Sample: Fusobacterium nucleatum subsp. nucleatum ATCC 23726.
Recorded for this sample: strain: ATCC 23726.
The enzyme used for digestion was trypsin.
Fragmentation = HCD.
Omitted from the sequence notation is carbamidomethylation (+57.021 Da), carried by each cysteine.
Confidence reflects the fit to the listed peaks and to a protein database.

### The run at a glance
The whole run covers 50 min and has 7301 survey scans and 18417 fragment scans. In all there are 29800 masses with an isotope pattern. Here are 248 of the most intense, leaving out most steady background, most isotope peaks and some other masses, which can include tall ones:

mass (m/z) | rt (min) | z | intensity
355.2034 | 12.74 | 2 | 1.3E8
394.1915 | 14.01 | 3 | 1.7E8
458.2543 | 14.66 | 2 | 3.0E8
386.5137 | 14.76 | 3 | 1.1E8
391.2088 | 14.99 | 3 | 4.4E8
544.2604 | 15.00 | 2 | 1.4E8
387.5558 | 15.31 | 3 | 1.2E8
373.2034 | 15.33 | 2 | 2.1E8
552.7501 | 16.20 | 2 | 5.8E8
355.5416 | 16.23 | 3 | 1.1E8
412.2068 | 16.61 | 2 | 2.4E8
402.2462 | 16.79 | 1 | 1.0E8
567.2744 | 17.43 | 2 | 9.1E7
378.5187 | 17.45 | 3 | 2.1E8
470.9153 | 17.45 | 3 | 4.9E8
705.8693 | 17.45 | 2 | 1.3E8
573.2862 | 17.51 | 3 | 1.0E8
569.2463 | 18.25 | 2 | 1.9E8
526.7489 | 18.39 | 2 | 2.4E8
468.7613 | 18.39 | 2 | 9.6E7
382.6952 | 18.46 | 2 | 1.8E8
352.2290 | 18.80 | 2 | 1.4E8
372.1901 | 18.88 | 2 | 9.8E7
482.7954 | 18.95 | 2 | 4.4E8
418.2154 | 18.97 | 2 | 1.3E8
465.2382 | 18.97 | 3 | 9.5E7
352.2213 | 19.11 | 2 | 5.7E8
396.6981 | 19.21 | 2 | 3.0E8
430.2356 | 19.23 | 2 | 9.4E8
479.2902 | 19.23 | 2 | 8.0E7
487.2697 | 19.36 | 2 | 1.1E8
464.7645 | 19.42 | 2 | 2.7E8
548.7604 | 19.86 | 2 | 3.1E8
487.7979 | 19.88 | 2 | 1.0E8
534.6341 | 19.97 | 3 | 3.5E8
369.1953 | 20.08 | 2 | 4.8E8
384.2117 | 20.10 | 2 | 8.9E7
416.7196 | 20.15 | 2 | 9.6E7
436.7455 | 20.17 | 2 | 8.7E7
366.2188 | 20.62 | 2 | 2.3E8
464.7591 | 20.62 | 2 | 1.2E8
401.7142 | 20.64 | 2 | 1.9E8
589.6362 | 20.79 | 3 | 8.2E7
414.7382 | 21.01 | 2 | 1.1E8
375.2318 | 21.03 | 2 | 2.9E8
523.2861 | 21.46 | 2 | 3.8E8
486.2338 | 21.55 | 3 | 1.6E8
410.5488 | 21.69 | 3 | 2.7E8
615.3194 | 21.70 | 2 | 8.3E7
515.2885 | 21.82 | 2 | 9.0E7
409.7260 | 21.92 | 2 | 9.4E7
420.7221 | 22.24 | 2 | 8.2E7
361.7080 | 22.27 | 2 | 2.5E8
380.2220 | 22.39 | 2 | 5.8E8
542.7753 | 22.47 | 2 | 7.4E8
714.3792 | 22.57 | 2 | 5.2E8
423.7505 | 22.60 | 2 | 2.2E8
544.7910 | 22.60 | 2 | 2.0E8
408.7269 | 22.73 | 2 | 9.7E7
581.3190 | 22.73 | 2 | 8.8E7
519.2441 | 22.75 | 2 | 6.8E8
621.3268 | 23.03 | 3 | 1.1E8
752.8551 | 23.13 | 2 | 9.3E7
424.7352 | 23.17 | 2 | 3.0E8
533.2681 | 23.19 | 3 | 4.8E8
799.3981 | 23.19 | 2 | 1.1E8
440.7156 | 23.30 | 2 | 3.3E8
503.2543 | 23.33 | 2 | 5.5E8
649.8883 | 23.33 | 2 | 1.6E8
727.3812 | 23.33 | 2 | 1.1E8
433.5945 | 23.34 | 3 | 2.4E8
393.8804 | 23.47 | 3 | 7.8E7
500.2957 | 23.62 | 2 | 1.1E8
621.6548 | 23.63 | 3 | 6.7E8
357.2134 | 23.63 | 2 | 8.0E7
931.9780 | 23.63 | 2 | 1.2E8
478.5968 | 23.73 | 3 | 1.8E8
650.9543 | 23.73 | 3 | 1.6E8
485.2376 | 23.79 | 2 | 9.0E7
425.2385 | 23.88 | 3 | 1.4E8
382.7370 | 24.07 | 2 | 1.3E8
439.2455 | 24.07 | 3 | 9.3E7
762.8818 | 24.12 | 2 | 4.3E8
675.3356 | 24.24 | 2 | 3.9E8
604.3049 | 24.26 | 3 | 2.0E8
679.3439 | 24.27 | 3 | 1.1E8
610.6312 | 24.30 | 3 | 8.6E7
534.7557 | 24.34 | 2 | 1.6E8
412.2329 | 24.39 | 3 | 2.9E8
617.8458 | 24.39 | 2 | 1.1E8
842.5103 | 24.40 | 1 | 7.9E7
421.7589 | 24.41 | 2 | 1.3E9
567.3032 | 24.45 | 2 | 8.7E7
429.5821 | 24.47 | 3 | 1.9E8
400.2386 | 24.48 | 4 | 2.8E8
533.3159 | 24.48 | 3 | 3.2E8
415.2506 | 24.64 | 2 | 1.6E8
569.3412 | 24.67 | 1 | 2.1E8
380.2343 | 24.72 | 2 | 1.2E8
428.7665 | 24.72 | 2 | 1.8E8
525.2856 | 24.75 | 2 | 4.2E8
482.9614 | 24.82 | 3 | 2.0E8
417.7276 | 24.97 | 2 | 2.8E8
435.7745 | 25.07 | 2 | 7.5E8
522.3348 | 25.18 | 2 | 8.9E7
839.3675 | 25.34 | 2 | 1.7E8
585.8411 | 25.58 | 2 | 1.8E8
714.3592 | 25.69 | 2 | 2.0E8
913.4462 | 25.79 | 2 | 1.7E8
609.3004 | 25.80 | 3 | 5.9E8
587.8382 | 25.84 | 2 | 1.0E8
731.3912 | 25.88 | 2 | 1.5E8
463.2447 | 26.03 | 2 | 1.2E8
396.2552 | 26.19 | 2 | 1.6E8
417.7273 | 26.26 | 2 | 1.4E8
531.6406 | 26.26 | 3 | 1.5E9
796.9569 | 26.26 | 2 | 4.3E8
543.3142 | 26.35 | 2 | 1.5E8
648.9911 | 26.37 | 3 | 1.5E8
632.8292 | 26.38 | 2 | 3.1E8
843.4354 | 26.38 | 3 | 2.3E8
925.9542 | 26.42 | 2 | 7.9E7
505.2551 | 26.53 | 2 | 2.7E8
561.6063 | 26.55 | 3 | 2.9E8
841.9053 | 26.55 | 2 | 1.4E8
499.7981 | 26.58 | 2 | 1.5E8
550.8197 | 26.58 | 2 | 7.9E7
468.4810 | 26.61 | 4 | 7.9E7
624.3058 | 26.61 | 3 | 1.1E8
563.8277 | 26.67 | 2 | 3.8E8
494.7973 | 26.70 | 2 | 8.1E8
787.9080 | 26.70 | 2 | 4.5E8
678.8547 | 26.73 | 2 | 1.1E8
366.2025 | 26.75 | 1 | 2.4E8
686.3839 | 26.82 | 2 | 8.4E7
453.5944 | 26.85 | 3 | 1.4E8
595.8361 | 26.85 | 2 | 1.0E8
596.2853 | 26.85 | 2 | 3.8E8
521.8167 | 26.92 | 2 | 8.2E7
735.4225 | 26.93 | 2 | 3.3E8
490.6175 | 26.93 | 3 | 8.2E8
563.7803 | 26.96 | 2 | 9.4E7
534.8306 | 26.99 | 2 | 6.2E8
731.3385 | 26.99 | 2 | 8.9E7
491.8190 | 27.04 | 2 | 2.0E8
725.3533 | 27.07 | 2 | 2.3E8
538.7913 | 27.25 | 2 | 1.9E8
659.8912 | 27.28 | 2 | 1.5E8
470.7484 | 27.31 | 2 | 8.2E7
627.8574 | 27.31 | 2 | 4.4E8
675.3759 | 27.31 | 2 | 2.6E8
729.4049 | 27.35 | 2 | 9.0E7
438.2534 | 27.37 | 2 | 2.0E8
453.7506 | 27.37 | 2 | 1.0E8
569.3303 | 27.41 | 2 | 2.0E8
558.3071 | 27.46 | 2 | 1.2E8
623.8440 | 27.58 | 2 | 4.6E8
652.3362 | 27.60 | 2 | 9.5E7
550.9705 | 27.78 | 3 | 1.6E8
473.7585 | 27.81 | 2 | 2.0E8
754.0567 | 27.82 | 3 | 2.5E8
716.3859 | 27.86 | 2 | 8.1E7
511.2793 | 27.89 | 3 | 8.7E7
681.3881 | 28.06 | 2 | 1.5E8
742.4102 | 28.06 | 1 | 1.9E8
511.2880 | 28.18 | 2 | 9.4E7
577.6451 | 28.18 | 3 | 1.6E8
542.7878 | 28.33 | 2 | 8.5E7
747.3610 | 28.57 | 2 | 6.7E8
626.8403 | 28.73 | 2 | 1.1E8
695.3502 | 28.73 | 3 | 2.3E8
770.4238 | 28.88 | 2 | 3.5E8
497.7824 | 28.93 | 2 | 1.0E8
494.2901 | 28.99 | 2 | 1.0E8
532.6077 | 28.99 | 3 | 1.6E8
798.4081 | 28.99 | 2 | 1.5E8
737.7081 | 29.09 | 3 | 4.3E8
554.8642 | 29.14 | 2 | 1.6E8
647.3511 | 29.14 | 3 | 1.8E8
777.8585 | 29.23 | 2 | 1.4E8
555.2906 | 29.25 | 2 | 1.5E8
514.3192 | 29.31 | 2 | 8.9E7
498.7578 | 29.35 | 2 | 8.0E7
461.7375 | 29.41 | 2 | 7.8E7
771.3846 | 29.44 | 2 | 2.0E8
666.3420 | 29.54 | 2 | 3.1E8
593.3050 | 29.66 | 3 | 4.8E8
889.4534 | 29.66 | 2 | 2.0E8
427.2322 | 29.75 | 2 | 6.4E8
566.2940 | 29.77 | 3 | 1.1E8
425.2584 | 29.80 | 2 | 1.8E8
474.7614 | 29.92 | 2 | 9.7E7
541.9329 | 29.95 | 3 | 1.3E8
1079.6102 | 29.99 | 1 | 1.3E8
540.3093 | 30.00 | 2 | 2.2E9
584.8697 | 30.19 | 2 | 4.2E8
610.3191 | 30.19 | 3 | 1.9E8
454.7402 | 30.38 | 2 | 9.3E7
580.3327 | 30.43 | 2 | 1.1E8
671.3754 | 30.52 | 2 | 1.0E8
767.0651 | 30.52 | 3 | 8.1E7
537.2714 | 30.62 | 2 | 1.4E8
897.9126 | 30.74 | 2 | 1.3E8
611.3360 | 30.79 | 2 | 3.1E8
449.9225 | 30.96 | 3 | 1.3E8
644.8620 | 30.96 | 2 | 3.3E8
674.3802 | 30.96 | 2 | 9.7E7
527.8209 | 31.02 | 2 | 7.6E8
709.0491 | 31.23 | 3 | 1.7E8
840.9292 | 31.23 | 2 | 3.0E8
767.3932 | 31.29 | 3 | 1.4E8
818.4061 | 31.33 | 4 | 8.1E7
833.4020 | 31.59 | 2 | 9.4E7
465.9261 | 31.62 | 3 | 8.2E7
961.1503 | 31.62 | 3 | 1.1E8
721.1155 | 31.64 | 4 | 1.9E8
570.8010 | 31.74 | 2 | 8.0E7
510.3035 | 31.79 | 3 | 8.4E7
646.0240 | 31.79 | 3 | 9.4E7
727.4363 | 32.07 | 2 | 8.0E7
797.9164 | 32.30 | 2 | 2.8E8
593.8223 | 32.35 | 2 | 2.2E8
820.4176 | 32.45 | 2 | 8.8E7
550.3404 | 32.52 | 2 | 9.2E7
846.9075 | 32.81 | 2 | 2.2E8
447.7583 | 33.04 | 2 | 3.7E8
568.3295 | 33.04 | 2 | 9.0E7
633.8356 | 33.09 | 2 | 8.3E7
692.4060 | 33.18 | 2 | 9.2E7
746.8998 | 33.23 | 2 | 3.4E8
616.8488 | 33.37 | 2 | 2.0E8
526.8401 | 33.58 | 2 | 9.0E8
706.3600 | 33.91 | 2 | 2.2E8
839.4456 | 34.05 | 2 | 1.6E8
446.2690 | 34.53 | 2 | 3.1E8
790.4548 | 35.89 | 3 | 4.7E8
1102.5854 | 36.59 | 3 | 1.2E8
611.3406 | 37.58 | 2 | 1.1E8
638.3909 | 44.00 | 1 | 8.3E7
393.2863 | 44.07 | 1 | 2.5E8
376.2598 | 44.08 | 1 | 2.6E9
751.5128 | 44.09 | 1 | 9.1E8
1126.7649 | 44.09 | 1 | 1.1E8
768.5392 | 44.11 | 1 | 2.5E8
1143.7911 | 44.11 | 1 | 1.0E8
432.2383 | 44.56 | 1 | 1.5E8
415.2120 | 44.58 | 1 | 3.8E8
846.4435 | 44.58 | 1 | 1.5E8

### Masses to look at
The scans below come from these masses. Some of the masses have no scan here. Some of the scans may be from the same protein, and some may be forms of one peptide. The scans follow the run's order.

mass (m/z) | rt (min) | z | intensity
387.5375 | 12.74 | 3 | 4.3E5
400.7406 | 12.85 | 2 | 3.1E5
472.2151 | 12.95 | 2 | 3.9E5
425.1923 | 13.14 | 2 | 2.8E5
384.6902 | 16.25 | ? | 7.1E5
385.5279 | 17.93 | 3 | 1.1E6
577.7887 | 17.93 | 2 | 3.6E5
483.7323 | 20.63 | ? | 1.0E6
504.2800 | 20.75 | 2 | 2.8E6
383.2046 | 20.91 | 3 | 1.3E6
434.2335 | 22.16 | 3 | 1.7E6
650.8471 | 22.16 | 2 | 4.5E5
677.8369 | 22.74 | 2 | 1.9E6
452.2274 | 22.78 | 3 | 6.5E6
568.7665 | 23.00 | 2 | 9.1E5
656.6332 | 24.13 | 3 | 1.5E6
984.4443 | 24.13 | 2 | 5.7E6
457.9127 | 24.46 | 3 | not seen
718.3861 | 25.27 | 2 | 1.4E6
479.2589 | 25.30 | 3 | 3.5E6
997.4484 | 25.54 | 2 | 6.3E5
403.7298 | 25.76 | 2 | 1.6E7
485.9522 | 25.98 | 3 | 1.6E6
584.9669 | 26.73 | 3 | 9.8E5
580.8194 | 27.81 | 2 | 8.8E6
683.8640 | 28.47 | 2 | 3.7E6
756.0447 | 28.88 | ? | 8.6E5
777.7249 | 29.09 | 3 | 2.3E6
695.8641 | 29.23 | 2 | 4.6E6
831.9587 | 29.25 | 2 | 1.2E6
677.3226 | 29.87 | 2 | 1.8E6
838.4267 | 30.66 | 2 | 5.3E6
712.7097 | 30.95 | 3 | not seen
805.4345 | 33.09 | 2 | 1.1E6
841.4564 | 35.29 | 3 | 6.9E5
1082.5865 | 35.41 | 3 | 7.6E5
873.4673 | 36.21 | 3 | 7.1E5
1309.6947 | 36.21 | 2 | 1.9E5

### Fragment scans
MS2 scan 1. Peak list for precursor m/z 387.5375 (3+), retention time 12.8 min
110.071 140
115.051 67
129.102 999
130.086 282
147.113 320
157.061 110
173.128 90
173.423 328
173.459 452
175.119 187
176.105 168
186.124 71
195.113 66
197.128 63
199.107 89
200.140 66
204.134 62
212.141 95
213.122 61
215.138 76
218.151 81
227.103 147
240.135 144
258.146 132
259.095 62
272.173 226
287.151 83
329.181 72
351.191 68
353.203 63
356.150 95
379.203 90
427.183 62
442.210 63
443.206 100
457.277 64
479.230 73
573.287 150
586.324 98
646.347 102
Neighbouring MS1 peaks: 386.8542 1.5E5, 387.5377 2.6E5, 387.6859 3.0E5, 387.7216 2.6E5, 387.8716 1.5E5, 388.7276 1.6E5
Interpreted peaks: 129.102 [y1-H2O], 130.086 [y1-NH3], 147.113 [y1], 195.113 [b2-NH3], 212.141 [b2], 351.191 [y6^2], 442.210 [b4-H2O], 457.277 [y4-H2O], 586.324 [y5-H2O]
Proposed peptide: [Delta:H(2)C(2)]-KGM[Oxidation]TPEEAKK (confidence 0.30); alternatively none of these (confidence 0.70)
From: Phosphate acetyltransferase (pta, D5RD20), if the peptide is right

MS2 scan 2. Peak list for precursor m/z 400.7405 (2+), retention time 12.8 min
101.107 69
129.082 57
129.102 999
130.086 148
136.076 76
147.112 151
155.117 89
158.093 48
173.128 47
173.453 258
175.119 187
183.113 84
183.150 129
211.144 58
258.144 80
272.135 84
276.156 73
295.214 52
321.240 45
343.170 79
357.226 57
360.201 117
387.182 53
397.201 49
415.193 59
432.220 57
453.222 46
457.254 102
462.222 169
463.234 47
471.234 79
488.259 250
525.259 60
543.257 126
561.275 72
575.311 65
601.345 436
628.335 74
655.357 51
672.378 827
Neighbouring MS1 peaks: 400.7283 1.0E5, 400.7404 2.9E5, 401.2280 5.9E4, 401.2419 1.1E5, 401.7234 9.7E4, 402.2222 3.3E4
Interpreted peaks: 101.107 [a1], 158.093 [y1-NH3], 175.119 [y1], 183.113 [b2-NH3], 272.135 [y2-NH3], 295.214 [b3-H2O], 343.170 [y3-NH3], 360.201 [y3], 471.234 [y4-NH3], 488.259 [y4], 601.345 [y5], 655.357 [y6-NH3], 672.378 [y6]
Proposed peptide: KALQANR (confidence 0.99)
From: Phosphate acetyltransferase (pta, D5RD20)

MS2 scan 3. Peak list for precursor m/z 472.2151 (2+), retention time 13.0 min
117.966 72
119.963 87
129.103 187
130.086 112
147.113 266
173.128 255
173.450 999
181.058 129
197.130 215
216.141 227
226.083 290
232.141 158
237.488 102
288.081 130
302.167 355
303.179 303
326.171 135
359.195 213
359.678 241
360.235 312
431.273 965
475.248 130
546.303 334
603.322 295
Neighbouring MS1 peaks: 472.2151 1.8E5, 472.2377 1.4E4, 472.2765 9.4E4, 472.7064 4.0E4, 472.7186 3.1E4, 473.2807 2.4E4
Interpreted peaks: none made
Proposed peptide: not identified

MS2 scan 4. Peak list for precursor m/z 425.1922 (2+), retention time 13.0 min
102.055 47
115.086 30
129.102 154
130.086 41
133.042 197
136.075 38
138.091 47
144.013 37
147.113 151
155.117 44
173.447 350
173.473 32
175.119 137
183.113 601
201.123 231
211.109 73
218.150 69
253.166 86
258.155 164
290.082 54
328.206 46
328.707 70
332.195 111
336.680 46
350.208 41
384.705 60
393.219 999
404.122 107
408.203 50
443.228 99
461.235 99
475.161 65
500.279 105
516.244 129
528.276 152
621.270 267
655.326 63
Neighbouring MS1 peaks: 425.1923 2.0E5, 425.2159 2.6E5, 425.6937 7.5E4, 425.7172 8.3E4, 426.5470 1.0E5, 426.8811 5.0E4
Interpreted peaks: 102.055 [a1], 129.102 [y1-H2O], 130.086 [y1-NH3], 133.042 [imm C(cam)], 147.113 [y1], 201.123 [a2], 211.109 [b2-H2O], 218.150 [y2], 332.195 [y3], 404.122 [int. CEN], 443.228 [y4-H2O], 461.235 [y4], 475.161 [int. CENA], 621.270 [y5]
Proposed peptide: EVCENAK (confidence 0.99)
From: Electron transfer flavoprotein FAD-binding domain protein (etfA, D5REL1)

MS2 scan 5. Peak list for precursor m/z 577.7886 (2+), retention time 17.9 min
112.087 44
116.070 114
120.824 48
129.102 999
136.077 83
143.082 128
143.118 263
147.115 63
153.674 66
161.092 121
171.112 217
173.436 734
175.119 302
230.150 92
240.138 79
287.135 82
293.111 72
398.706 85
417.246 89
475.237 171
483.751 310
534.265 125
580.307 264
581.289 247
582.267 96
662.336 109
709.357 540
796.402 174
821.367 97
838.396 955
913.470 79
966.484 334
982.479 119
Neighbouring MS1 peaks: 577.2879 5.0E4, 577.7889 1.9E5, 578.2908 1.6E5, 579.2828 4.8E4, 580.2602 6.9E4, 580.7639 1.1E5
Interpreted peaks: 112.087 [imm R-NH3], 136.077 [imm Y], 161.092 [a2], 175.119 [y1], 230.150 [int. TK], 287.135 [y2-NH3], 293.111 [int. EY], 417.246 [y3], 475.237 [y7-NH3^2], 483.751 [y7^2], 534.265 [y8^2], 580.307 [y4], 709.357 [y5], 821.367 [y6-NH3], 838.396 [y6], 966.484 [y7]
Proposed peptide: STKEEYIER (confidence 0.99)
From: Protein translocase subunit SecA (secA, Q8RI93)

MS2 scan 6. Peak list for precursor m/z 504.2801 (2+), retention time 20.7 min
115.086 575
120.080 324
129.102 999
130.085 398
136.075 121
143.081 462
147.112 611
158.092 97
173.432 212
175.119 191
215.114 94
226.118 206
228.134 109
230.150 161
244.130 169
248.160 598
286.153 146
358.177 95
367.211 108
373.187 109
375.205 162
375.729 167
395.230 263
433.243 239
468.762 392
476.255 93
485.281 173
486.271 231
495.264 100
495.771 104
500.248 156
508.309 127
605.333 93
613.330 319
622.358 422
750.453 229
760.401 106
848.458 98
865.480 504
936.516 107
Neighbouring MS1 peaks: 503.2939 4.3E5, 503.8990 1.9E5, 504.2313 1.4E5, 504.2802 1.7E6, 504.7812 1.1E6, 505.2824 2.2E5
Interpreted peaks: 115.086 [a2], 120.080 [imm F], 129.102 [y1-H2O], 130.085 [y1-NH3], 143.081 [b2], 147.112 [y1], 228.134 [int. NL], 230.150 [y2-H2O], 244.130 [int. DK], 248.160 [y2], 367.211 [y6-NH3^2], 375.205 [int. NLF], 375.729 [y6^2], 395.230 [y3], 433.243 [y7^2], 468.762 [y8^2], 495.771 [precursor-NH3^2], 500.248 [b5], 508.309 [y4], 605.333 [y5-NH3], 613.330 [b6], 622.358 [y5], 750.453 [y6], 760.401 [b7], 848.458 [y7-NH3], 865.480 [y7], 936.516 [y8]
Proposed peptide: AADKNLFTK (confidence 0.99)
From: Electron transfer flavoprotein FAD-binding domain protein (etfA, D5REL1)

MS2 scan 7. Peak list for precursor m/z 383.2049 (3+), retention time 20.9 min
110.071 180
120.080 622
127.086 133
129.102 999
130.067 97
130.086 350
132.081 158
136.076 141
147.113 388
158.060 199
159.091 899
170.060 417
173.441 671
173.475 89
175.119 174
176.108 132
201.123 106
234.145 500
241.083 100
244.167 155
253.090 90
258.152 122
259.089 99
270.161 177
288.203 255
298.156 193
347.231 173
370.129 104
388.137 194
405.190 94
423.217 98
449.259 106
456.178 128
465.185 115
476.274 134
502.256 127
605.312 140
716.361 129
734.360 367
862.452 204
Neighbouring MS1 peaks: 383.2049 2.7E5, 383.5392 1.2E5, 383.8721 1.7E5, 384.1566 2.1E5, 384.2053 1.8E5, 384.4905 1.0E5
Interpreted peaks: 129.102 [y1-H2O], 130.086 [y1-NH3], 147.113 [y1], 159.091 [imm W], 234.145 [y2], 347.231 [y3], 388.137 [int. EEE], 423.217 [y7-NH3^2], 476.274 [y4], 605.312 [y5], 734.360 [y6], 862.452 [y7]
Proposed peptide: VWKEEELSK (confidence 0.99)
From: cysteine-S-conjugate beta-lyase (hly, D5RAN2)

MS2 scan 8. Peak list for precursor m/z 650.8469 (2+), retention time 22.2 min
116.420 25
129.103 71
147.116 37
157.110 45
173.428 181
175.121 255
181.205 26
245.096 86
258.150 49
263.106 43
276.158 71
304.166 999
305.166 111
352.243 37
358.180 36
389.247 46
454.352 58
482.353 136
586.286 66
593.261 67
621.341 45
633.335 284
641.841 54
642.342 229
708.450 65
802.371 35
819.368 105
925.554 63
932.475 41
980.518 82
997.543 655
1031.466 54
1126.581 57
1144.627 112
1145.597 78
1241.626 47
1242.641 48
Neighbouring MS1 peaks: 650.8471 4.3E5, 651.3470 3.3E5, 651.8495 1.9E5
Interpreted peaks: 157.110 [y1-H2O], 175.121 [y1], 304.166 [y2], 352.243 [b3-NH3], 454.352 [a4], 482.353 [b4], 593.261 [y5], 642.342 [precursor-NH3^2], 708.450 [b6], 980.518 [b9-NH3], 997.543 [b9], 1126.581 [b10]
Proposed peptide: RIVLPESSDER (confidence 0.90)
From: Phosphate acetyltransferase (pta, D5RD20)

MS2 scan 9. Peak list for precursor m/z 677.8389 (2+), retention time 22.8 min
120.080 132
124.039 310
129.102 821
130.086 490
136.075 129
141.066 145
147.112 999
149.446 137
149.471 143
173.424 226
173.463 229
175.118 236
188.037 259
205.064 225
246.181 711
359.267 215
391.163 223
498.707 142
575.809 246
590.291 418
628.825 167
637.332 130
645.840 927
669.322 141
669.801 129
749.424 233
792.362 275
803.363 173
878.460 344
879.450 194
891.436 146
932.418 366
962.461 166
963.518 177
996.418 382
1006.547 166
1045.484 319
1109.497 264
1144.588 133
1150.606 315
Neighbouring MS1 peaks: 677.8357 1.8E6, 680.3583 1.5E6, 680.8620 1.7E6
Interpreted peaks: 120.080 [imm F], 129.102 [y1-H2O], 130.086 [y1-NH3], 141.066 [b2-CH4SO], 147.112 [y1], 205.064 [b2], 246.181 [y2], 359.267 [y3], 391.163 [int. ENF], 498.707 [b9^2], 575.809 [y10^2], 645.840 [precursor-CH4SO^2], 669.322 [precursor-NH3^2], 749.424 [y6], 803.363 [b8-CH4SO], 878.460 [y7], 996.418 [b9], 1006.547 [y8], 1109.497 [b10], 1150.606 [y10]
Proposed peptide: GM[Oxidation]GSKENFELVK (confidence 0.99)
From: Electron transfer flavoprotein FAD-binding domain protein (etfA, D5REL1)

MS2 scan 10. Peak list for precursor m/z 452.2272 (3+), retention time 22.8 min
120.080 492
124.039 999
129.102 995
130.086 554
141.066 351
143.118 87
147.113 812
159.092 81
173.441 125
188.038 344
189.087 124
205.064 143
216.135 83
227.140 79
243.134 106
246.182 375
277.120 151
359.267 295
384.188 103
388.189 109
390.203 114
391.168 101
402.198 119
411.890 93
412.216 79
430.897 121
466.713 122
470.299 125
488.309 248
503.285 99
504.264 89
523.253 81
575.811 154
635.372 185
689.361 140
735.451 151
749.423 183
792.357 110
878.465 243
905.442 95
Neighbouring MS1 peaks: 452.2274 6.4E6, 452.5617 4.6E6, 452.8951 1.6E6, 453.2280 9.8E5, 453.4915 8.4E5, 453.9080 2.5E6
Same neutral mass as scan 9, at another charge and at about the same time. Shared peaks include scan 9's b2, y1, y2, y3, y6, y7 and y10^2.
Interpreted peaks: 120.080 [imm F], 129.102 [y1-H2O], 130.086 [y1-NH3], 141.066 [b2-CH4SO], 147.113 [y1], 205.064 [b2], 216.135 [int. SK], 243.134 [int. EL], 246.182 [y2], 277.120 [int. FE], 359.267 [y3], 390.203 [int. FEL], 402.198 [int. GSKE], 430.897 [precursor-CH4SO^3], 470.299 [y4-H2O], 488.309 [y4], 575.811 [y10^2], 635.372 [y5], 749.423 [y6], 878.465 [y7]
Proposed peptide: GM[Oxidation]GSKENFELVK (confidence 0.99)
From: Electron transfer flavoprotein FAD-binding domain protein (etfA, D5REL1)

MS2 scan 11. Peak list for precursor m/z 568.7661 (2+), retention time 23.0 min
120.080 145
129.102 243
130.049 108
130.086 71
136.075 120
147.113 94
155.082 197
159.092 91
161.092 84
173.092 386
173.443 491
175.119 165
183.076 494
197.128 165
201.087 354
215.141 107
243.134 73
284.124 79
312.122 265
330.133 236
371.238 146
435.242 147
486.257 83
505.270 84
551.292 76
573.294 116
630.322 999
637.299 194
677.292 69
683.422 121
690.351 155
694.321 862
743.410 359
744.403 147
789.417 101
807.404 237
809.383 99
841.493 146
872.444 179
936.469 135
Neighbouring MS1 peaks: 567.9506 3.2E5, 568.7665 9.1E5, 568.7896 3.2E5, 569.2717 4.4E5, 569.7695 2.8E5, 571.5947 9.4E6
Interpreted peaks: 173.092 [a2], 175.119 [y1], 183.076 [b2-H2O], 201.087 [b2], 215.141 [int. EL-CO], 243.134 [int. EL], 312.122 [b3-H2O], 330.133 [b3], 371.238 [y3-CH4SO], 435.242 [y3], 630.322 [y6-CH4SO], 637.299 [y5], 677.292 [y6-NH3], 694.321 [y6], 743.410 [y7-CH4SO], 807.404 [y7], 872.444 [y8-CH4SO]
Proposed peptide: EAELGSDLM[Oxidation]R (confidence 0.99)
From: Protein translocase subunit SecA (secA, Q8RI93)

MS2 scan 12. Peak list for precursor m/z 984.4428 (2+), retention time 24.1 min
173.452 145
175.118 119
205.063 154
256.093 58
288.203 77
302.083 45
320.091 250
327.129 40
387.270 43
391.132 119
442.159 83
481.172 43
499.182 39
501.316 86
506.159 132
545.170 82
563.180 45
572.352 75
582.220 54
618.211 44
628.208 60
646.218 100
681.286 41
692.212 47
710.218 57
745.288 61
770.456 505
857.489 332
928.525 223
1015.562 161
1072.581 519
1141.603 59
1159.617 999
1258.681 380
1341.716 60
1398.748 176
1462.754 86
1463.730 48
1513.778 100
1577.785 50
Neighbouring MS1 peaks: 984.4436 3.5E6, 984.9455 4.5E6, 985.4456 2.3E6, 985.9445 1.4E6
Interpreted peaks: 175.118 [y1], 205.063 [b2], 256.093 [b3-CH4SO], 288.203 [y2], 302.083 [b3-H2O], 320.091 [b3], 387.270 [y3], 391.132 [b4], 442.159 [b5-CH4SO], 499.182 [b6-CH4SO], 501.316 [y4], 506.159 [b5], 545.170 [b6-H2O], 563.180 [b6], 572.352 [y5], 646.218 [b7-CH4SO], 692.212 [b7-H2O], 710.218 [b7], 745.288 [b8-CH4SO], 770.456 [y7], 857.489 [y8], 928.525 [y9], 1015.562 [y10], 1072.581 [y11], 1141.603 [y12-H2O], 1159.617 [y12], 1258.681 [y13], 1341.716 [y14-CH4SO], 1398.748 [y15-CH4SO], 1462.754 [y15], 1513.778 [y16-CH4SO], 1577.785 [y16]
Proposed peptide: M[Oxidation]GDADGM[Oxidation]VSGSASPTANVLR (confidence 0.99)
From: Phosphate acetyltransferase (pta, D5RD20)

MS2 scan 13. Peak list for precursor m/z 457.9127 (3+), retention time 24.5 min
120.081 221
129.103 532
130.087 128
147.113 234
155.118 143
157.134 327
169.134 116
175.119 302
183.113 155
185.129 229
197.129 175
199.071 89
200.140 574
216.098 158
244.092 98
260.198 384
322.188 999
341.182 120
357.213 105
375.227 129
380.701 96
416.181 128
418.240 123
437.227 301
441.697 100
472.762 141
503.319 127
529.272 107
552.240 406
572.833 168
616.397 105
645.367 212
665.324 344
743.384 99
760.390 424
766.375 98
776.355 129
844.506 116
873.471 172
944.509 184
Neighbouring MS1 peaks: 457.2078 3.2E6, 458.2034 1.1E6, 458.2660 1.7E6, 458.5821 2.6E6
Interpreted peaks: 175.119 [y1], 216.098 [a2], 244.092 [b2], 357.213 [int. LKD], 380.701 [y6^2], 418.240 [y3], 472.762 [y8^2], 645.367 [y5], 760.390 [y6], 873.471 [y7], 944.509 [y8]
Proposed peptide: NEALAIDNLKDR (confidence 0.99)
From: Protein translocase subunit SecA (secA, Q8RI93)

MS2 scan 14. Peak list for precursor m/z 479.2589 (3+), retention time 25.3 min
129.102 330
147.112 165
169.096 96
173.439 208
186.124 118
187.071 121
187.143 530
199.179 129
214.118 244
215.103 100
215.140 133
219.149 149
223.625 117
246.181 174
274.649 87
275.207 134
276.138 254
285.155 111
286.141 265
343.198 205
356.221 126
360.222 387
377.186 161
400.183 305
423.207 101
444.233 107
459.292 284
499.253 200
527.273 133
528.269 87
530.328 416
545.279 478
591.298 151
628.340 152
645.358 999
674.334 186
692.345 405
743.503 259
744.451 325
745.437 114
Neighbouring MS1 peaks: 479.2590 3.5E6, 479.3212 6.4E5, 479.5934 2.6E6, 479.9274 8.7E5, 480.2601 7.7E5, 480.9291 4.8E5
Interpreted peaks: 129.102 [y1-H2O], 147.112 [y1], 169.096 [int. PA], 186.124 [int. VN-CO], 187.071 [int. DA], 214.118 [int. VN], 215.103 [int. VD], 246.181 [y2], 276.138 [b2], 285.155 [int. AVN], 286.141 [int. VDA], 343.198 [y3-NH3], 360.222 [y3], 377.186 [b3], 400.183 [int. DAVN], 459.292 [y4], 527.273 [b5-H2O], 530.328 [y5], 545.279 [b5], 628.340 [y6-NH3], 645.358 [y6], 674.334 [b6-H2O], 692.345 [b6]
Proposed peptide: M[Oxidation]KTPAFVDAVNVK (confidence 0.99)
From: Electron transfer flavoprotein FAD-binding domain protein (etfA, D5REL1)

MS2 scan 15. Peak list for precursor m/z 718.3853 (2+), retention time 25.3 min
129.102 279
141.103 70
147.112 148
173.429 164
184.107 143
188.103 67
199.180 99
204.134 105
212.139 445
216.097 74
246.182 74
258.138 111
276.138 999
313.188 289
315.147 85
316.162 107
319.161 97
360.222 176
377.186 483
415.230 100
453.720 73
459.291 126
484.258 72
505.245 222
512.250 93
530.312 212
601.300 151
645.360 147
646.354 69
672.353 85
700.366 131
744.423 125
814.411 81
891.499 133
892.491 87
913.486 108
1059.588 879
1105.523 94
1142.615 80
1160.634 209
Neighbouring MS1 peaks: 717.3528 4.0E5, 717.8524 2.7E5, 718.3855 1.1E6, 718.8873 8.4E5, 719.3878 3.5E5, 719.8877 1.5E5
The same neutral mass as scan 14, at another charge and at about the same time. Shared peaks include scan 14's b2, b3, y1, y2, y3, y4 and y6.
Interpreted peaks: 129.102 [y1-H2O], 147.112 [y1], 212.139 [b2-CH4SO], 246.182 [y2], 276.138 [b2], 313.188 [b3-CH4SO], 360.222 [y3], 377.186 [b3], 453.720 [b8^2], 459.291 [y4], 601.300 [int. PAFVDA], 645.360 [y6], 744.423 [y7], 891.499 [y8], 1059.588 [y10], 1142.615 [y11-H2O], 1160.634 [y11]
Proposed peptide: M[Oxidation]KTPAFVDAVNVK (confidence 0.99)
From: Electron transfer flavoprotein FAD-binding domain protein (etfA, D5REL1)

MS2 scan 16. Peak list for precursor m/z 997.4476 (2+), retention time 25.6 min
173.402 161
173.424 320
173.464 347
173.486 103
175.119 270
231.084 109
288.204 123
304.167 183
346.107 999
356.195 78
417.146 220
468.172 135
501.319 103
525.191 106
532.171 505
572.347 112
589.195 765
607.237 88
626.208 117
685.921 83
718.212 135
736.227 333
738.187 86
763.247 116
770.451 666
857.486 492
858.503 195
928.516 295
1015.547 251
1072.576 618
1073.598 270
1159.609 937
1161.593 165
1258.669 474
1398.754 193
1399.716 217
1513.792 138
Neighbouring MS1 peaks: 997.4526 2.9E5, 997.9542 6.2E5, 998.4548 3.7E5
Compared with scan 12, the neutral mass is about 26.01 Da heavier. The peaks in common include that scan's y5, y7, y8, y9, y10, y11, y12 and y13. Shifted by that mass: scan 12's b3 to 346.107, b4 to 417.146, b5 to 532.171, b6 to 589.195, b7 to 736.227.
Interpreted peaks: 175.119 [y1], 231.084 [b2], 288.204 [y2], 346.107 [b3], 417.146 [b4], 501.319 [y4], 532.171 [b5], 572.347 [y5], 589.195 [b6], 718.212 [b7-H2O], 736.227 [b7], 770.451 [y7], 857.486 [y8], 928.516 [y9], 1015.547 [y10], 1072.576 [y11], 1159.609 [y12], 1258.669 [y13]
Proposed peptide: [Acetyl]-MGDADGM[Oxidation]VSGSASPTANVLR (confidence 0.90)
From: Phosphate acetyltransferase (pta, D5RD20)

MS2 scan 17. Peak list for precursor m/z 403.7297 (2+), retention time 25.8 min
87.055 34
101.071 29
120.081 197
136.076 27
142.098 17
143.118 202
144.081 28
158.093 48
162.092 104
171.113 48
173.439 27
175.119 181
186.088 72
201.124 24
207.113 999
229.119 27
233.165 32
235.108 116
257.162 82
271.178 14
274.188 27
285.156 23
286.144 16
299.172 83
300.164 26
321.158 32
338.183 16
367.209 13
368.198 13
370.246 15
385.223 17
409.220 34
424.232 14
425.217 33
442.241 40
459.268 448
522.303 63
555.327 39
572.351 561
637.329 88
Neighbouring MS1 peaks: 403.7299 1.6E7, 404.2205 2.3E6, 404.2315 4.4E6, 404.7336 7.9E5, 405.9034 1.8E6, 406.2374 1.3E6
Interpreted peaks: 101.071 [imm Q], 120.081 [imm F], 143.118 [int. LG-CO], 158.093 [y1-NH3], 171.113 [int. LG], 175.119 [y1], 186.088 [int. GQ], 207.113 [a2], 235.108 [b2], 257.162 [y2-NH3], 274.188 [y2], 285.156 [int. GQV], 299.172 [int. LGQ], 385.223 [y3-NH3], 442.241 [y4-NH3], 459.268 [y4], 555.327 [y5-NH3], 572.351 [y5]
Proposed peptide: SFLGQVR (confidence 0.90)
From: Phosphate acetyltransferase (pta, D5RD20)

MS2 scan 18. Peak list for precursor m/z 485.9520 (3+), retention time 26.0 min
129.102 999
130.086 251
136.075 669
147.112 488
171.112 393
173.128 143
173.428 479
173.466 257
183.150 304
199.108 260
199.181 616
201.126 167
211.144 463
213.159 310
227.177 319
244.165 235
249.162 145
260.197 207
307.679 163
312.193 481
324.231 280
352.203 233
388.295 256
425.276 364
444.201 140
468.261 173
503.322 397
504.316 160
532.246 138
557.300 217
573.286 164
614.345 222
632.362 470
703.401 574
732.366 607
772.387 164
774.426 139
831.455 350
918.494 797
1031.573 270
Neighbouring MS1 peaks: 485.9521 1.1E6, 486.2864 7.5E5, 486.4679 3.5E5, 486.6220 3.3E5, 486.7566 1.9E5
Interpreted peaks: 129.102 [y1-H2O], 130.086 [y1-NH3], 147.112 [y1], 171.112 [a2], 173.128 [int. IS-CO], 183.150 [int. PL-CO], 199.108 [b2], 199.181 [int. LI-CO], 201.126 [int. IS], 211.144 [int. PL], 227.177 [int. LI], 260.197 [y2], 307.679 [y5-H2O^2], 312.193 [b3], 324.231 [int. PLI], 352.203 [y6^2], 388.295 [y3], 425.276 [b4], 503.322 [y4], 614.345 [y5-H2O], 632.362 [y5], 703.401 [y6], 774.426 [y7], 831.455 [y8], 918.494 [y9], 1031.573 [y10]
Proposed peptide: TPLIISGAAEDKIK (confidence 0.99)
From: Protein translocase subunit SecA (secA, Q8RI93)

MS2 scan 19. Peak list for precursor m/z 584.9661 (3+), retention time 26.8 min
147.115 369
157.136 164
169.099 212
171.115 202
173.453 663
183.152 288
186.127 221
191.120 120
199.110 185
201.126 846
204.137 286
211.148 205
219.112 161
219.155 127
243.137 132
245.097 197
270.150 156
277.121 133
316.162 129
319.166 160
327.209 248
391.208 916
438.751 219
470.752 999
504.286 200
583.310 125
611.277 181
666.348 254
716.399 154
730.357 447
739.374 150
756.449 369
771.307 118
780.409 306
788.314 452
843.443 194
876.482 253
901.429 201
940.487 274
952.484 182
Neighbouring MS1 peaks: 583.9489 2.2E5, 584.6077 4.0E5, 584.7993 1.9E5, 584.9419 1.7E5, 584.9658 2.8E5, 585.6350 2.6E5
Interpreted peaks: 147.115 [y1], 171.115 [a2], 186.127 [y2-H2O], 199.110 [b2], 204.137 [y2], 270.150 [b3], 319.166 [y3], 611.277 [y5], 739.374 [y6], 952.484 [y8]
Proposed peptide: TPAFVDAVNVKYEN[Deamidated]GK (confidence 0.99)
From: Electron transfer flavoprotein FAD-binding domain protein (etfA, D5REL1)

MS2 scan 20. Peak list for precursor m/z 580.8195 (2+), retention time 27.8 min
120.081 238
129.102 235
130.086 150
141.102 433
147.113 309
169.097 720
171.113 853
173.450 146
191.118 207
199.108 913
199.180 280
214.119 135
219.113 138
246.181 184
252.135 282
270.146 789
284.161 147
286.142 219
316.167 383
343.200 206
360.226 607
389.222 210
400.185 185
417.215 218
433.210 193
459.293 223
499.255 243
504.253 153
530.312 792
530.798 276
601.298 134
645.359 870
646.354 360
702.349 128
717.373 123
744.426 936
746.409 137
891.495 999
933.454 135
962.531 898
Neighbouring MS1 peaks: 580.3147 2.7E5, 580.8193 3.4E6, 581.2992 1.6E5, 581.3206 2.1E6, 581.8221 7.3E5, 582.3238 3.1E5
Relative to scan 14, the neutral mass is about 275.13 Da lighter. Shared peaks include scan 14's y1, y2, y3, y4 and y6. Shifted by that mass: scan 14's b5 to 270.146 (b3 here), b6 to 417.215 (b4 here).
Interpreted peaks: 120.081 [imm F], 129.102 [y1-H2O], 130.086 [y1-NH3], 141.102 [int. PA-CO], 147.113 [y1], 169.097 [int. PA], 171.113 [a2], 191.118 [int. AF-CO], 199.108 [b2], 214.119 [int. VN], 219.113 [int. AF], 246.181 [y2], 252.135 [b3-H2O], 270.146 [b3], 286.142 [int. VDA], 316.167 [int. PAF], 343.200 [y3-NH3], 360.226 [y3], 389.222 [a4], 400.185 [int. DAVN], 417.215 [b4], 433.210 [int. AFVD], 459.293 [y4], 601.298 [int. PAFVDA], 645.359 [y6], 702.349 [b7], 744.426 [y7], 891.495 [y8], 962.531 [y9]
Proposed peptide: TPAFVDAVNVK (confidence 0.99)
From: Electron transfer flavoprotein FAD-binding domain protein (etfA, D5REL1)

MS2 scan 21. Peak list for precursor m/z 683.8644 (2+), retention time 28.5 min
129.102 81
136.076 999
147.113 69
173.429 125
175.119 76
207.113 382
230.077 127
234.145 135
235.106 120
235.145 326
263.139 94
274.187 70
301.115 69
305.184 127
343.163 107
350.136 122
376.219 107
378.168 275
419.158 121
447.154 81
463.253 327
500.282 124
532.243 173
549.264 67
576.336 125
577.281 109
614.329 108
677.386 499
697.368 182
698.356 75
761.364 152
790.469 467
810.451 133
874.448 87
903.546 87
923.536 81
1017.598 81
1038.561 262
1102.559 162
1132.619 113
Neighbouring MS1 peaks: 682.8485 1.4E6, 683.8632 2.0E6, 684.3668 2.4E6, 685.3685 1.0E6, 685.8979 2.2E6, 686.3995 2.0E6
Interpreted peaks: 129.102 [y1-H2O], 136.076 [imm Y], 147.113 [y1], 207.113 [a2], 230.077 [int. DN], 234.145 [y2], 235.106 [b2], 301.115 [int. ADN], 305.184 [y3], 343.163 [int. DNL], 350.136 [b3], 376.219 [y4], 447.154 [b4-NH3], 463.253 [y5], 576.336 [y6], 677.386 [y7], 790.469 [y8], 903.546 [y9], 1017.598 [y10], 1132.619 [y11]
Proposed peptide: YADNLITISAASK (confidence 0.99)
From: cysteine-S-conjugate beta-lyase (hly, D5RAN2)

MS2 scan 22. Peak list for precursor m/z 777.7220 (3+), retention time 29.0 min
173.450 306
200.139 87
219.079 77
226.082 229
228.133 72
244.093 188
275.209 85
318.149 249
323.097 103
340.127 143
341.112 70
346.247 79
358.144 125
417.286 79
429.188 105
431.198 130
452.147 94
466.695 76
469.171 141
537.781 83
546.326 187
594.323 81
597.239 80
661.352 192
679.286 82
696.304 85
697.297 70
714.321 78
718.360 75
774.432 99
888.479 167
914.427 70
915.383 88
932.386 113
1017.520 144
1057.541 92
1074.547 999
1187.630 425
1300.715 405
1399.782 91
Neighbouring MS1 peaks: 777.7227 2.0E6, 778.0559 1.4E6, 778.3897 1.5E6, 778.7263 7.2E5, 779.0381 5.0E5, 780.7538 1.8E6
Interpreted peaks: 200.139 [int. AK], 219.079 [int. M[Oxidation]A], 226.082 [b2-H2O], 228.133 [int. QV], 244.093 [b2], 275.209 [y2], 318.149 [int. VM[Oxidation]A], 340.127 [b3-H2O], 341.112 [b3-NH3], 346.247 [y3], 417.286 [y4], 469.171 [b4-H2O], 537.781 [y10^2], 546.326 [y5], 594.323 [y11^2], 661.352 [y6], 696.304 [b6-H2O], 774.432 [y7], 888.479 [y8], 932.386 [b8], 1017.520 [y9], 1074.547 [y10], 1187.630 [y11], 1300.715 [y12], 1399.782 [y13]
Proposed peptide: ENNEQVM[Oxidation]AVLIGENLDEAAKK (confidence 0.99)
From: Electron transfer flavoprotein FAD-binding domain protein (etfA, D5REL1)

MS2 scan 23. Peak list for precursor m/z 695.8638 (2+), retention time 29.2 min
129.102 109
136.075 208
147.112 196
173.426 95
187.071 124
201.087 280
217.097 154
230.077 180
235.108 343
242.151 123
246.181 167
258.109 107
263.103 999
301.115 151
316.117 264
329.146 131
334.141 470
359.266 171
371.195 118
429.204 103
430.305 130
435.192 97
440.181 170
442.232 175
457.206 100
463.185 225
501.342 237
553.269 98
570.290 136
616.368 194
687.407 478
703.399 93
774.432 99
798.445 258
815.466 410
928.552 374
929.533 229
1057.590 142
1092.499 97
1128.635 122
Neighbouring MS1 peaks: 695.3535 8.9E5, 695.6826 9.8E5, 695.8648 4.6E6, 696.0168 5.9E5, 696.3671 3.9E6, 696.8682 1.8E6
Interpreted peaks: 129.102 [y1-H2O], 147.112 [y1], 187.071 [int. DA], 201.087 [int. AE], 235.108 [a2], 242.151 [int. LQ], 246.181 [y2], 258.109 [int. ADA], 263.103 [b2], 316.117 [int. DAE], 329.146 [int. ADAA], 334.141 [b3], 359.266 [y3], 371.195 [int. ELQ], 430.305 [y4], 435.192 [a4], 442.232 [int. AELQ], 463.185 [b4], 501.342 [y5], 616.368 [y6], 687.407 [y7], 798.445 [y8-NH3], 815.466 [y8], 928.552 [y9], 1057.590 [y10], 1128.635 [y11]
Proposed peptide: FDAELQADAALVK (confidence 0.99)
From: Phosphate acetyltransferase (pta, D5RD20)

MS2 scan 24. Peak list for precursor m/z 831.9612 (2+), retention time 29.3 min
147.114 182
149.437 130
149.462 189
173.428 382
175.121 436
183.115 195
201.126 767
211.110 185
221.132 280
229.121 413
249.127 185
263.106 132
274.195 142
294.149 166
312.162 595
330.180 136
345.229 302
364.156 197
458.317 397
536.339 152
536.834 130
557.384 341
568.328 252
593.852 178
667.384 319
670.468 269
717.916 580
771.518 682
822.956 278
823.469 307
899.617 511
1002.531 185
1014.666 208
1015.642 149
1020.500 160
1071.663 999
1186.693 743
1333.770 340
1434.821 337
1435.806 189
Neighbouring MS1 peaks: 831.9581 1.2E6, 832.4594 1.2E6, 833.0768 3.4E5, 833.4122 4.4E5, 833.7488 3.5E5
Interpreted peaks: 175.121 [y1], 201.126 [a2], 211.110 [b2-H2O], 221.132 [int. TF-CO], 229.121 [b2], 249.127 [int. TF], 263.106 [int. FD], 312.162 [b3-H2O], 345.229 [y3], 364.156 [int. TFD], 458.317 [y4], 536.339 [y10^2], 557.384 [y5], 593.852 [y11^2], 667.384 [y12^2], 670.468 [y6], 717.916 [y13^2], 771.518 [y7], 822.956 [precursor-H2O^2], 899.617 [y8], 1071.663 [y10], 1186.693 [y11], 1333.770 [y12], 1434.821 [y13]
Proposed peptide: EVTFDGDKTLVIAVR (confidence 0.99)
From: Electron transfer flavoprotein FAD-binding domain protein (etfA, D5REL1)

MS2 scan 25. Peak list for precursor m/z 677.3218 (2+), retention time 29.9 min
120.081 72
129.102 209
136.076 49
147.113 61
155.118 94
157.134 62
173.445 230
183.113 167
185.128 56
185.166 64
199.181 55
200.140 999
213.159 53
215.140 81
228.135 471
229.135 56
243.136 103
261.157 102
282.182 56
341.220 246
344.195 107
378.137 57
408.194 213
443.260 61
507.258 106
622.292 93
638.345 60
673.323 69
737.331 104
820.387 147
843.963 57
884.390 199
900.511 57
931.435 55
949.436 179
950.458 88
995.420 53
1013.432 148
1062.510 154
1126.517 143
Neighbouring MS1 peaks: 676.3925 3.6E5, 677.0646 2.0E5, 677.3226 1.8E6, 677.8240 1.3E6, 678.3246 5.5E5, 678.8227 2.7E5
Interpreted peaks: 120.081 [imm F], 129.102 [y1-H2O], 147.113 [y1], 200.140 [a2], 215.140 [int. LE-CO], 228.135 [b2], 243.136 [int. LE], 261.157 [y2], 341.220 [b3], 344.195 [y3-CH4SO], 408.194 [y3], 507.258 [y4], 622.292 [y5], 673.323 [y6-CH4SO], 820.387 [y7-CH4SO], 884.390 [y7], 949.436 [y8-CH4SO], 995.420 [y8-H2O], 1013.432 [y8], 1062.510 [y9-CH4SO], 1126.517 [y9]
Proposed peptide: NLLEFDDVM[Oxidation]NK (confidence 0.99)
From: Protein translocase subunit SecA (secA, Q8RI93)

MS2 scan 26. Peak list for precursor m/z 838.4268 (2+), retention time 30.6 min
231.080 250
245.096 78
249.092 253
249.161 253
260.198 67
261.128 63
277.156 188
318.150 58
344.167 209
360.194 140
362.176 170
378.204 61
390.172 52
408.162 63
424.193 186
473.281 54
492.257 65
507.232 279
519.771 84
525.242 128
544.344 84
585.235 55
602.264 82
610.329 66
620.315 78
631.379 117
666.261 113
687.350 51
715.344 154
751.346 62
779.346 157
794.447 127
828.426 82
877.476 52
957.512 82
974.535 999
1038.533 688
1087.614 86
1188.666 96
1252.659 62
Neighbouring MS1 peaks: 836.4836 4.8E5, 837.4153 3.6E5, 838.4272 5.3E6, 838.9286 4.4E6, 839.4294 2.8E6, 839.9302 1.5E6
Interpreted peaks: 249.161 [a2], 260.198 [y2], 277.156 [b2], 344.167 [int. LM[Oxidation]T-H2O], 360.194 [b3-CH4SO], 362.176 [int. LM[Oxidation]T], 408.162 [int. PM[Oxidation]Y], 424.193 [b3], 507.232 [b4-H2O], 519.771 [y9^2], 525.242 [b4], 544.344 [y5], 620.315 [b5-H2O], 631.379 [y6], 666.261 [int. PM[Oxidation]YSGN], 794.447 [y7], 974.535 [y9-CH4SO], 1038.533 [y9], 1087.614 [y10-CH4SO], 1188.666 [y11-CH4SO], 1252.659 [y11]
Proposed peptide: YLM[Oxidation]TLPM[Oxidation]YSGNILK (confidence 0.99)
From: Electron transfer flavoprotein FAD-binding domain protein (etfA, D5REL1)

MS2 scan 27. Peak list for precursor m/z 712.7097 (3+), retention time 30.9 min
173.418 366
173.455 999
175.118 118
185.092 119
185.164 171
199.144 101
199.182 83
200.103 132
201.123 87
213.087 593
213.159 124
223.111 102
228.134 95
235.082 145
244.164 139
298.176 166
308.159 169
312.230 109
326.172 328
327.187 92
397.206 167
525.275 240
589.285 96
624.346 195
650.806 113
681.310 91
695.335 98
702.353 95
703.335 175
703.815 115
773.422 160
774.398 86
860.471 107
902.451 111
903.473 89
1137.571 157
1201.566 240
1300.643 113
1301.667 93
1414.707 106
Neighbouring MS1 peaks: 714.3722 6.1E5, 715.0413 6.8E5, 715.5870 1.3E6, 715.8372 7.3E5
Interpreted peaks: 185.092 [a2], 201.123 [y2-NH3], 213.087 [b2], 298.176 [a3], 308.159 [b3-H2O], 312.230 [int. VVL], 326.172 [b3], 397.206 [b4], 525.275 [b5], 589.285 [y5], 624.346 [b6], 702.353 [y6], 902.451 [y8], 1137.571 [y11-CH4SO], 1201.566 [y11], 1300.643 [y12]
Proposed peptide: [Delta:H(2)C(2)]-EGLAQVVLVGNQEAIM[Oxidation]HSAK (confidence 0.90)
From: Phosphate acetyltransferase (pta, D5RD20)

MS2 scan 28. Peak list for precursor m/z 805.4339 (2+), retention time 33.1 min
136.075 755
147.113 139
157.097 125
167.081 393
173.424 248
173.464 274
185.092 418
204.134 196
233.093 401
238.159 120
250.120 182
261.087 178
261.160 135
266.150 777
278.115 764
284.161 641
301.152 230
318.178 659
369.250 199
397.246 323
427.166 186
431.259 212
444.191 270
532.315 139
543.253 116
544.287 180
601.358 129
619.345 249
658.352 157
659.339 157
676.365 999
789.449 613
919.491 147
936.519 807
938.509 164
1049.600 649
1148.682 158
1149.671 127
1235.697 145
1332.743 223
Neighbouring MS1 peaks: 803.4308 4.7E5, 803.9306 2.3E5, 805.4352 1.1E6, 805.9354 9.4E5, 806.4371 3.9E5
Interpreted peaks: 136.075 [imm Y], 147.113 [y1], 157.097 [int. PS-CO], 167.081 [int. PS-H2O], 185.092 [int. PS], 204.134 [y2], 250.120 [a2], 261.087 [b2-NH3], 261.160 [int. IF], 266.150 [int. PSV-H2O], 278.115 [b2], 284.161 [int. PSV], 301.152 [y3-NH3], 318.178 [y3], 397.246 [int. PSVI], 431.259 [y4], 444.191 [b4-H2O], 532.315 [y5], 543.253 [b5-H2O], 619.345 [y6], 658.352 [y7-H2O], 659.339 [y7-NH3], 676.365 [y7], 789.449 [y8], 919.491 [y9-NH3], 936.519 [y9], 1049.600 [y10], 1148.682 [y11], 1235.697 [y12], 1332.743 [y13]
Proposed peptide: YNPSVIFLGSTINGK (confidence 0.85); alternatively YNPSVIFLGSTLNGK (confidence 0.15)
Leucine and isoleucine cannot be told apart here.
From: Electron transfer flavoprotein FAD-binding domain protein (etfA, D5REL1)

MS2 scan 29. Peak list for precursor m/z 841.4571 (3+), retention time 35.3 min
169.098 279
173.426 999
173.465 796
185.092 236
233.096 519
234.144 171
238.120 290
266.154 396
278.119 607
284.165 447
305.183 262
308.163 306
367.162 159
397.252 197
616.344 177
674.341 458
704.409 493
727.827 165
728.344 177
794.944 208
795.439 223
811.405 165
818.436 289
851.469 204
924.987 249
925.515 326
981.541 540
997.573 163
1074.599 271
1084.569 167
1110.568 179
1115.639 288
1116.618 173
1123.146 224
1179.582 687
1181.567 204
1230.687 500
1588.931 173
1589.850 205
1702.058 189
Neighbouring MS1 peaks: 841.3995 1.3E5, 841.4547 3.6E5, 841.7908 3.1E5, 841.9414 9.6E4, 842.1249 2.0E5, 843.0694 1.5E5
Interpreted peaks: 234.144 [y2], 278.119 [b2], 305.183 [y3], 674.341 [b6], 794.944 [y16^2], 795.439 [y16^2 M+1], 851.469 [y17^2], 981.541 [y19^2], 1074.599 [y21^2], 1115.639 [y11], 1123.146 [y22^2], 1179.582 [b11], 1230.687 [y12]
Proposed peptide: YNPSVIFLGSTIN[Deamidated]GKDLANIVASK (confidence 0.55); alternatively YNPSVIFLGSTLN[Deamidated]GKDLANIVASK (confidence 0.25); alternatively YNPSVIFLGSTINGKDLAN[Deamidated]IVASK (confidence 0.05); alternatively none of these (confidence 0.15)
From: Electron transfer flavoprotein FAD-binding domain protein (etfA, D5REL1)

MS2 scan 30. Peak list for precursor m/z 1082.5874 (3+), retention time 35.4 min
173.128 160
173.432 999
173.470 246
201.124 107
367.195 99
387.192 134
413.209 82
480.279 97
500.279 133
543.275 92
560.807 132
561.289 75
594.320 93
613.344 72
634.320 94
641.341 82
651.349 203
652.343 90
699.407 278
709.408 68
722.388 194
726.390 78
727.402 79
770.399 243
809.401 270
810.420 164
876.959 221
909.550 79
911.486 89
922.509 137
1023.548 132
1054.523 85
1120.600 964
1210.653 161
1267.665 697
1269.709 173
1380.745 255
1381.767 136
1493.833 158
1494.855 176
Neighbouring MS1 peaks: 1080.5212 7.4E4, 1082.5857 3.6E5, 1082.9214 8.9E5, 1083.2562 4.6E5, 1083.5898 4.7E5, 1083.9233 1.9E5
Interpreted peaks: 173.128 [a2], 201.124 [b2], 367.195 [y3], 387.192 [b4], 480.279 [y4], 500.279 [b5], 560.807 [y11^2], 594.320 [y5], 634.320 [y6-NH3], 651.349 [y6], 699.407 [b7], 722.388 [y7], 770.399 [b16^2], 809.401 [y8], 876.959 [b18^2], 909.550 [b9], 922.509 [y9], 1023.548 [y10], 1120.600 [y11], 1210.653 [b12], 1267.665 [y12], 1380.745 [y13], 1493.833 [y14]
Proposed peptide: SIGEIKAPLSDVSGNANVLIFPTLSAGNIGYK (confidence 0.99)
From: Phosphate acetyltransferase (pta, D5RD20)

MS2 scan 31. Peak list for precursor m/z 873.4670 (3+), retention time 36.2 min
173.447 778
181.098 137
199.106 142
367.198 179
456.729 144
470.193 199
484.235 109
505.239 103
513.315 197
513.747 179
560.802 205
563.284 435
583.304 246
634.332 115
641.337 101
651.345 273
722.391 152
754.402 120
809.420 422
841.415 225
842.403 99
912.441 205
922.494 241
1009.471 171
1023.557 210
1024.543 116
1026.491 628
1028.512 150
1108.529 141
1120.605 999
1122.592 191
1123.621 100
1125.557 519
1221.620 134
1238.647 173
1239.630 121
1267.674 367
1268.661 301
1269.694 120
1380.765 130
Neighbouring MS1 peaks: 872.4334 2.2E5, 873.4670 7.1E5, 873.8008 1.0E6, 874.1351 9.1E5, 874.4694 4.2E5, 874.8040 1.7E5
Relative to scan 30, the neutral mass is about 627.36 Da lighter. Shared peaks include that scan's y7, y8, y9, y10, y11, y11^2, y12 and y13. Moved by the same mass: that scan's b12 to 583.304 (b6 here).
Interpreted peaks: 181.098 [int. PT-H2O], 199.106 [int. PT], 367.198 [y3], 484.235 [b5], 560.802 [y11^2], 583.304 [b6], 634.332 [y12^2], 651.345 [y6], 722.391 [y7], 809.420 [y8], 841.415 [b9], 912.441 [b10], 922.494 [y9], 1009.471 [b11-NH3], 1023.557 [y10], 1026.491 [b11], 1108.529 [b12-NH3], 1120.605 [y11], 1125.557 [b12], 1221.620 [b13-NH3], 1238.647 [b13], 1267.674 [y12], 1380.765 [y13]
Proposed peptide: APLSDVSGNANVLIFPTLSAGNIGYK (confidence 0.98)
From: Phosphate acetyltransferase (pta, D5RD20)

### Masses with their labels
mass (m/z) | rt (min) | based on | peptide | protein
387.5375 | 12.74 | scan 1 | [Delta:H(2)C(2)]-KGM[Oxidation]TPEEAKK (only a guess) | pta, if the peptide is right
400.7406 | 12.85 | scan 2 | KALQANR | pta
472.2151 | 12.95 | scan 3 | unknown | -
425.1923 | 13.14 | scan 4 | EVCENAK | etfA
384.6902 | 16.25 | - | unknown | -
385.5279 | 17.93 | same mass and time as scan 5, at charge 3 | STKEEYIER | secA
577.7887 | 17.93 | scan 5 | STKEEYIER | secA
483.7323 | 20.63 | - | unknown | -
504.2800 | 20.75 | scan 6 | AADKNLFTK | etfA
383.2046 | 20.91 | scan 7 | VWKEEELSK | hly
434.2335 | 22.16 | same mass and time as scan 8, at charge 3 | RIVLPESSDER | pta
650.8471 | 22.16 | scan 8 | RIVLPESSDER | pta
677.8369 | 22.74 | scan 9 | GM[Oxidation]GSKENFELVK | etfA
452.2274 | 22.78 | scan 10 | GM[Oxidation]GSKENFELVK | etfA
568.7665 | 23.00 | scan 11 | EAELGSDLM[Oxidation]R | secA
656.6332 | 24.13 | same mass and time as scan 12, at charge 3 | M[Oxidation]GDADGM[Oxidation]VSGSASPTANVLR | pta
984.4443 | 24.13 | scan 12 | M[Oxidation]GDADGM[Oxidation]VSGSASPTANVLR | pta
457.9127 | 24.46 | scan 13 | NEALAIDNLKDR | secA
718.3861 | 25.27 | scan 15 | M[Oxidation]KTPAFVDAVNVK | etfA
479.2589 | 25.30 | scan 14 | M[Oxidation]KTPAFVDAVNVK | etfA
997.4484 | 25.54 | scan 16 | [Acetyl]-MGDADGM[Oxidation]VSGSASPTANVLR | pta
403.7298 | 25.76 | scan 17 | SFLGQVR | pta
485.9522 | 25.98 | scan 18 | TPLIISGAAEDKIK | secA
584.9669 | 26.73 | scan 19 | TPAFVDAVNVKYEN[Deamidated]GK | etfA
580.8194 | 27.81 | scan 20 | TPAFVDAVNVK | etfA
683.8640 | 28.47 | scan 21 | YADNLITISAASK | hly
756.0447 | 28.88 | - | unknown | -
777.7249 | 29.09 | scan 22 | ENNEQVM[Oxidation]AVLIGENLDEAAKK | etfA
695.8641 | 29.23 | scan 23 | FDAELQADAALVK | pta
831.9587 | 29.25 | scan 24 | EVTFDGDKTLVIAVR | etfA
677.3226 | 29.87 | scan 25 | NLLEFDDVM[Oxidation]NK | secA
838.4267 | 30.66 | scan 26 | YLM[Oxidation]TLPM[Oxidation]YSGNILK | etfA
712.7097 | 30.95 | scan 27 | [Delta:H(2)C(2)]-EGLAQVVLVGNQEAIM[Oxidation]HSAK | pta
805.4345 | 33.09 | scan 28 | YNPSVIFLGSTINGK | etfA
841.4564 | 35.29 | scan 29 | YNPSVIFLGSTIN[Deamidated]GKDLANIVASK (site uncertain) | etfA
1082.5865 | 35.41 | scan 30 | SIGEIKAPLSDVSGNANVLIFPTLSAGNIGYK | pta
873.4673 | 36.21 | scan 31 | APLSDVSGNANVLIFPTLSAGNIGYK | pta
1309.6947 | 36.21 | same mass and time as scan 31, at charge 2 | APLSDVSGNANVLIFPTLSAGNIGYK | pta

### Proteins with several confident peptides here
- Scans 2, 8, 12, 16, 17, 23, 27, 30 and 31: 8 peptides of Phosphate acetyltransferase (pta, D5RD20). These scans cover residues 2-8, 10-27, 38-57, 116-135 and 241-285 of its 334 residues. Scan 1 may belong here too.
- Scans 4, 6, 9, 10, 14, 15, 19, 20, 22, 24, 26, 28 and 29: 11 peptides of Electron transfer flavoprotein FAD-binding domain protein (etfA, D5REL1). These scans cover residues 33-53, 86-156, 163-169, 178-186 and 212-223 of its 323 residues.
- Scans 5, 11, 13, 18 and 25: 5 peptides of Protein translocase subunit SecA (secA, Q8RI93). These scans cover residues 221-234, 654-664, 674-685, 736-744 and 757-766 of its 869 residues.
- Scans 7 and 21: 2 peptides of cysteine-S-conjugate beta-lyase (hly, D5RAN2). These scans cover residues 181-189 and 228-240 of its 398 residues.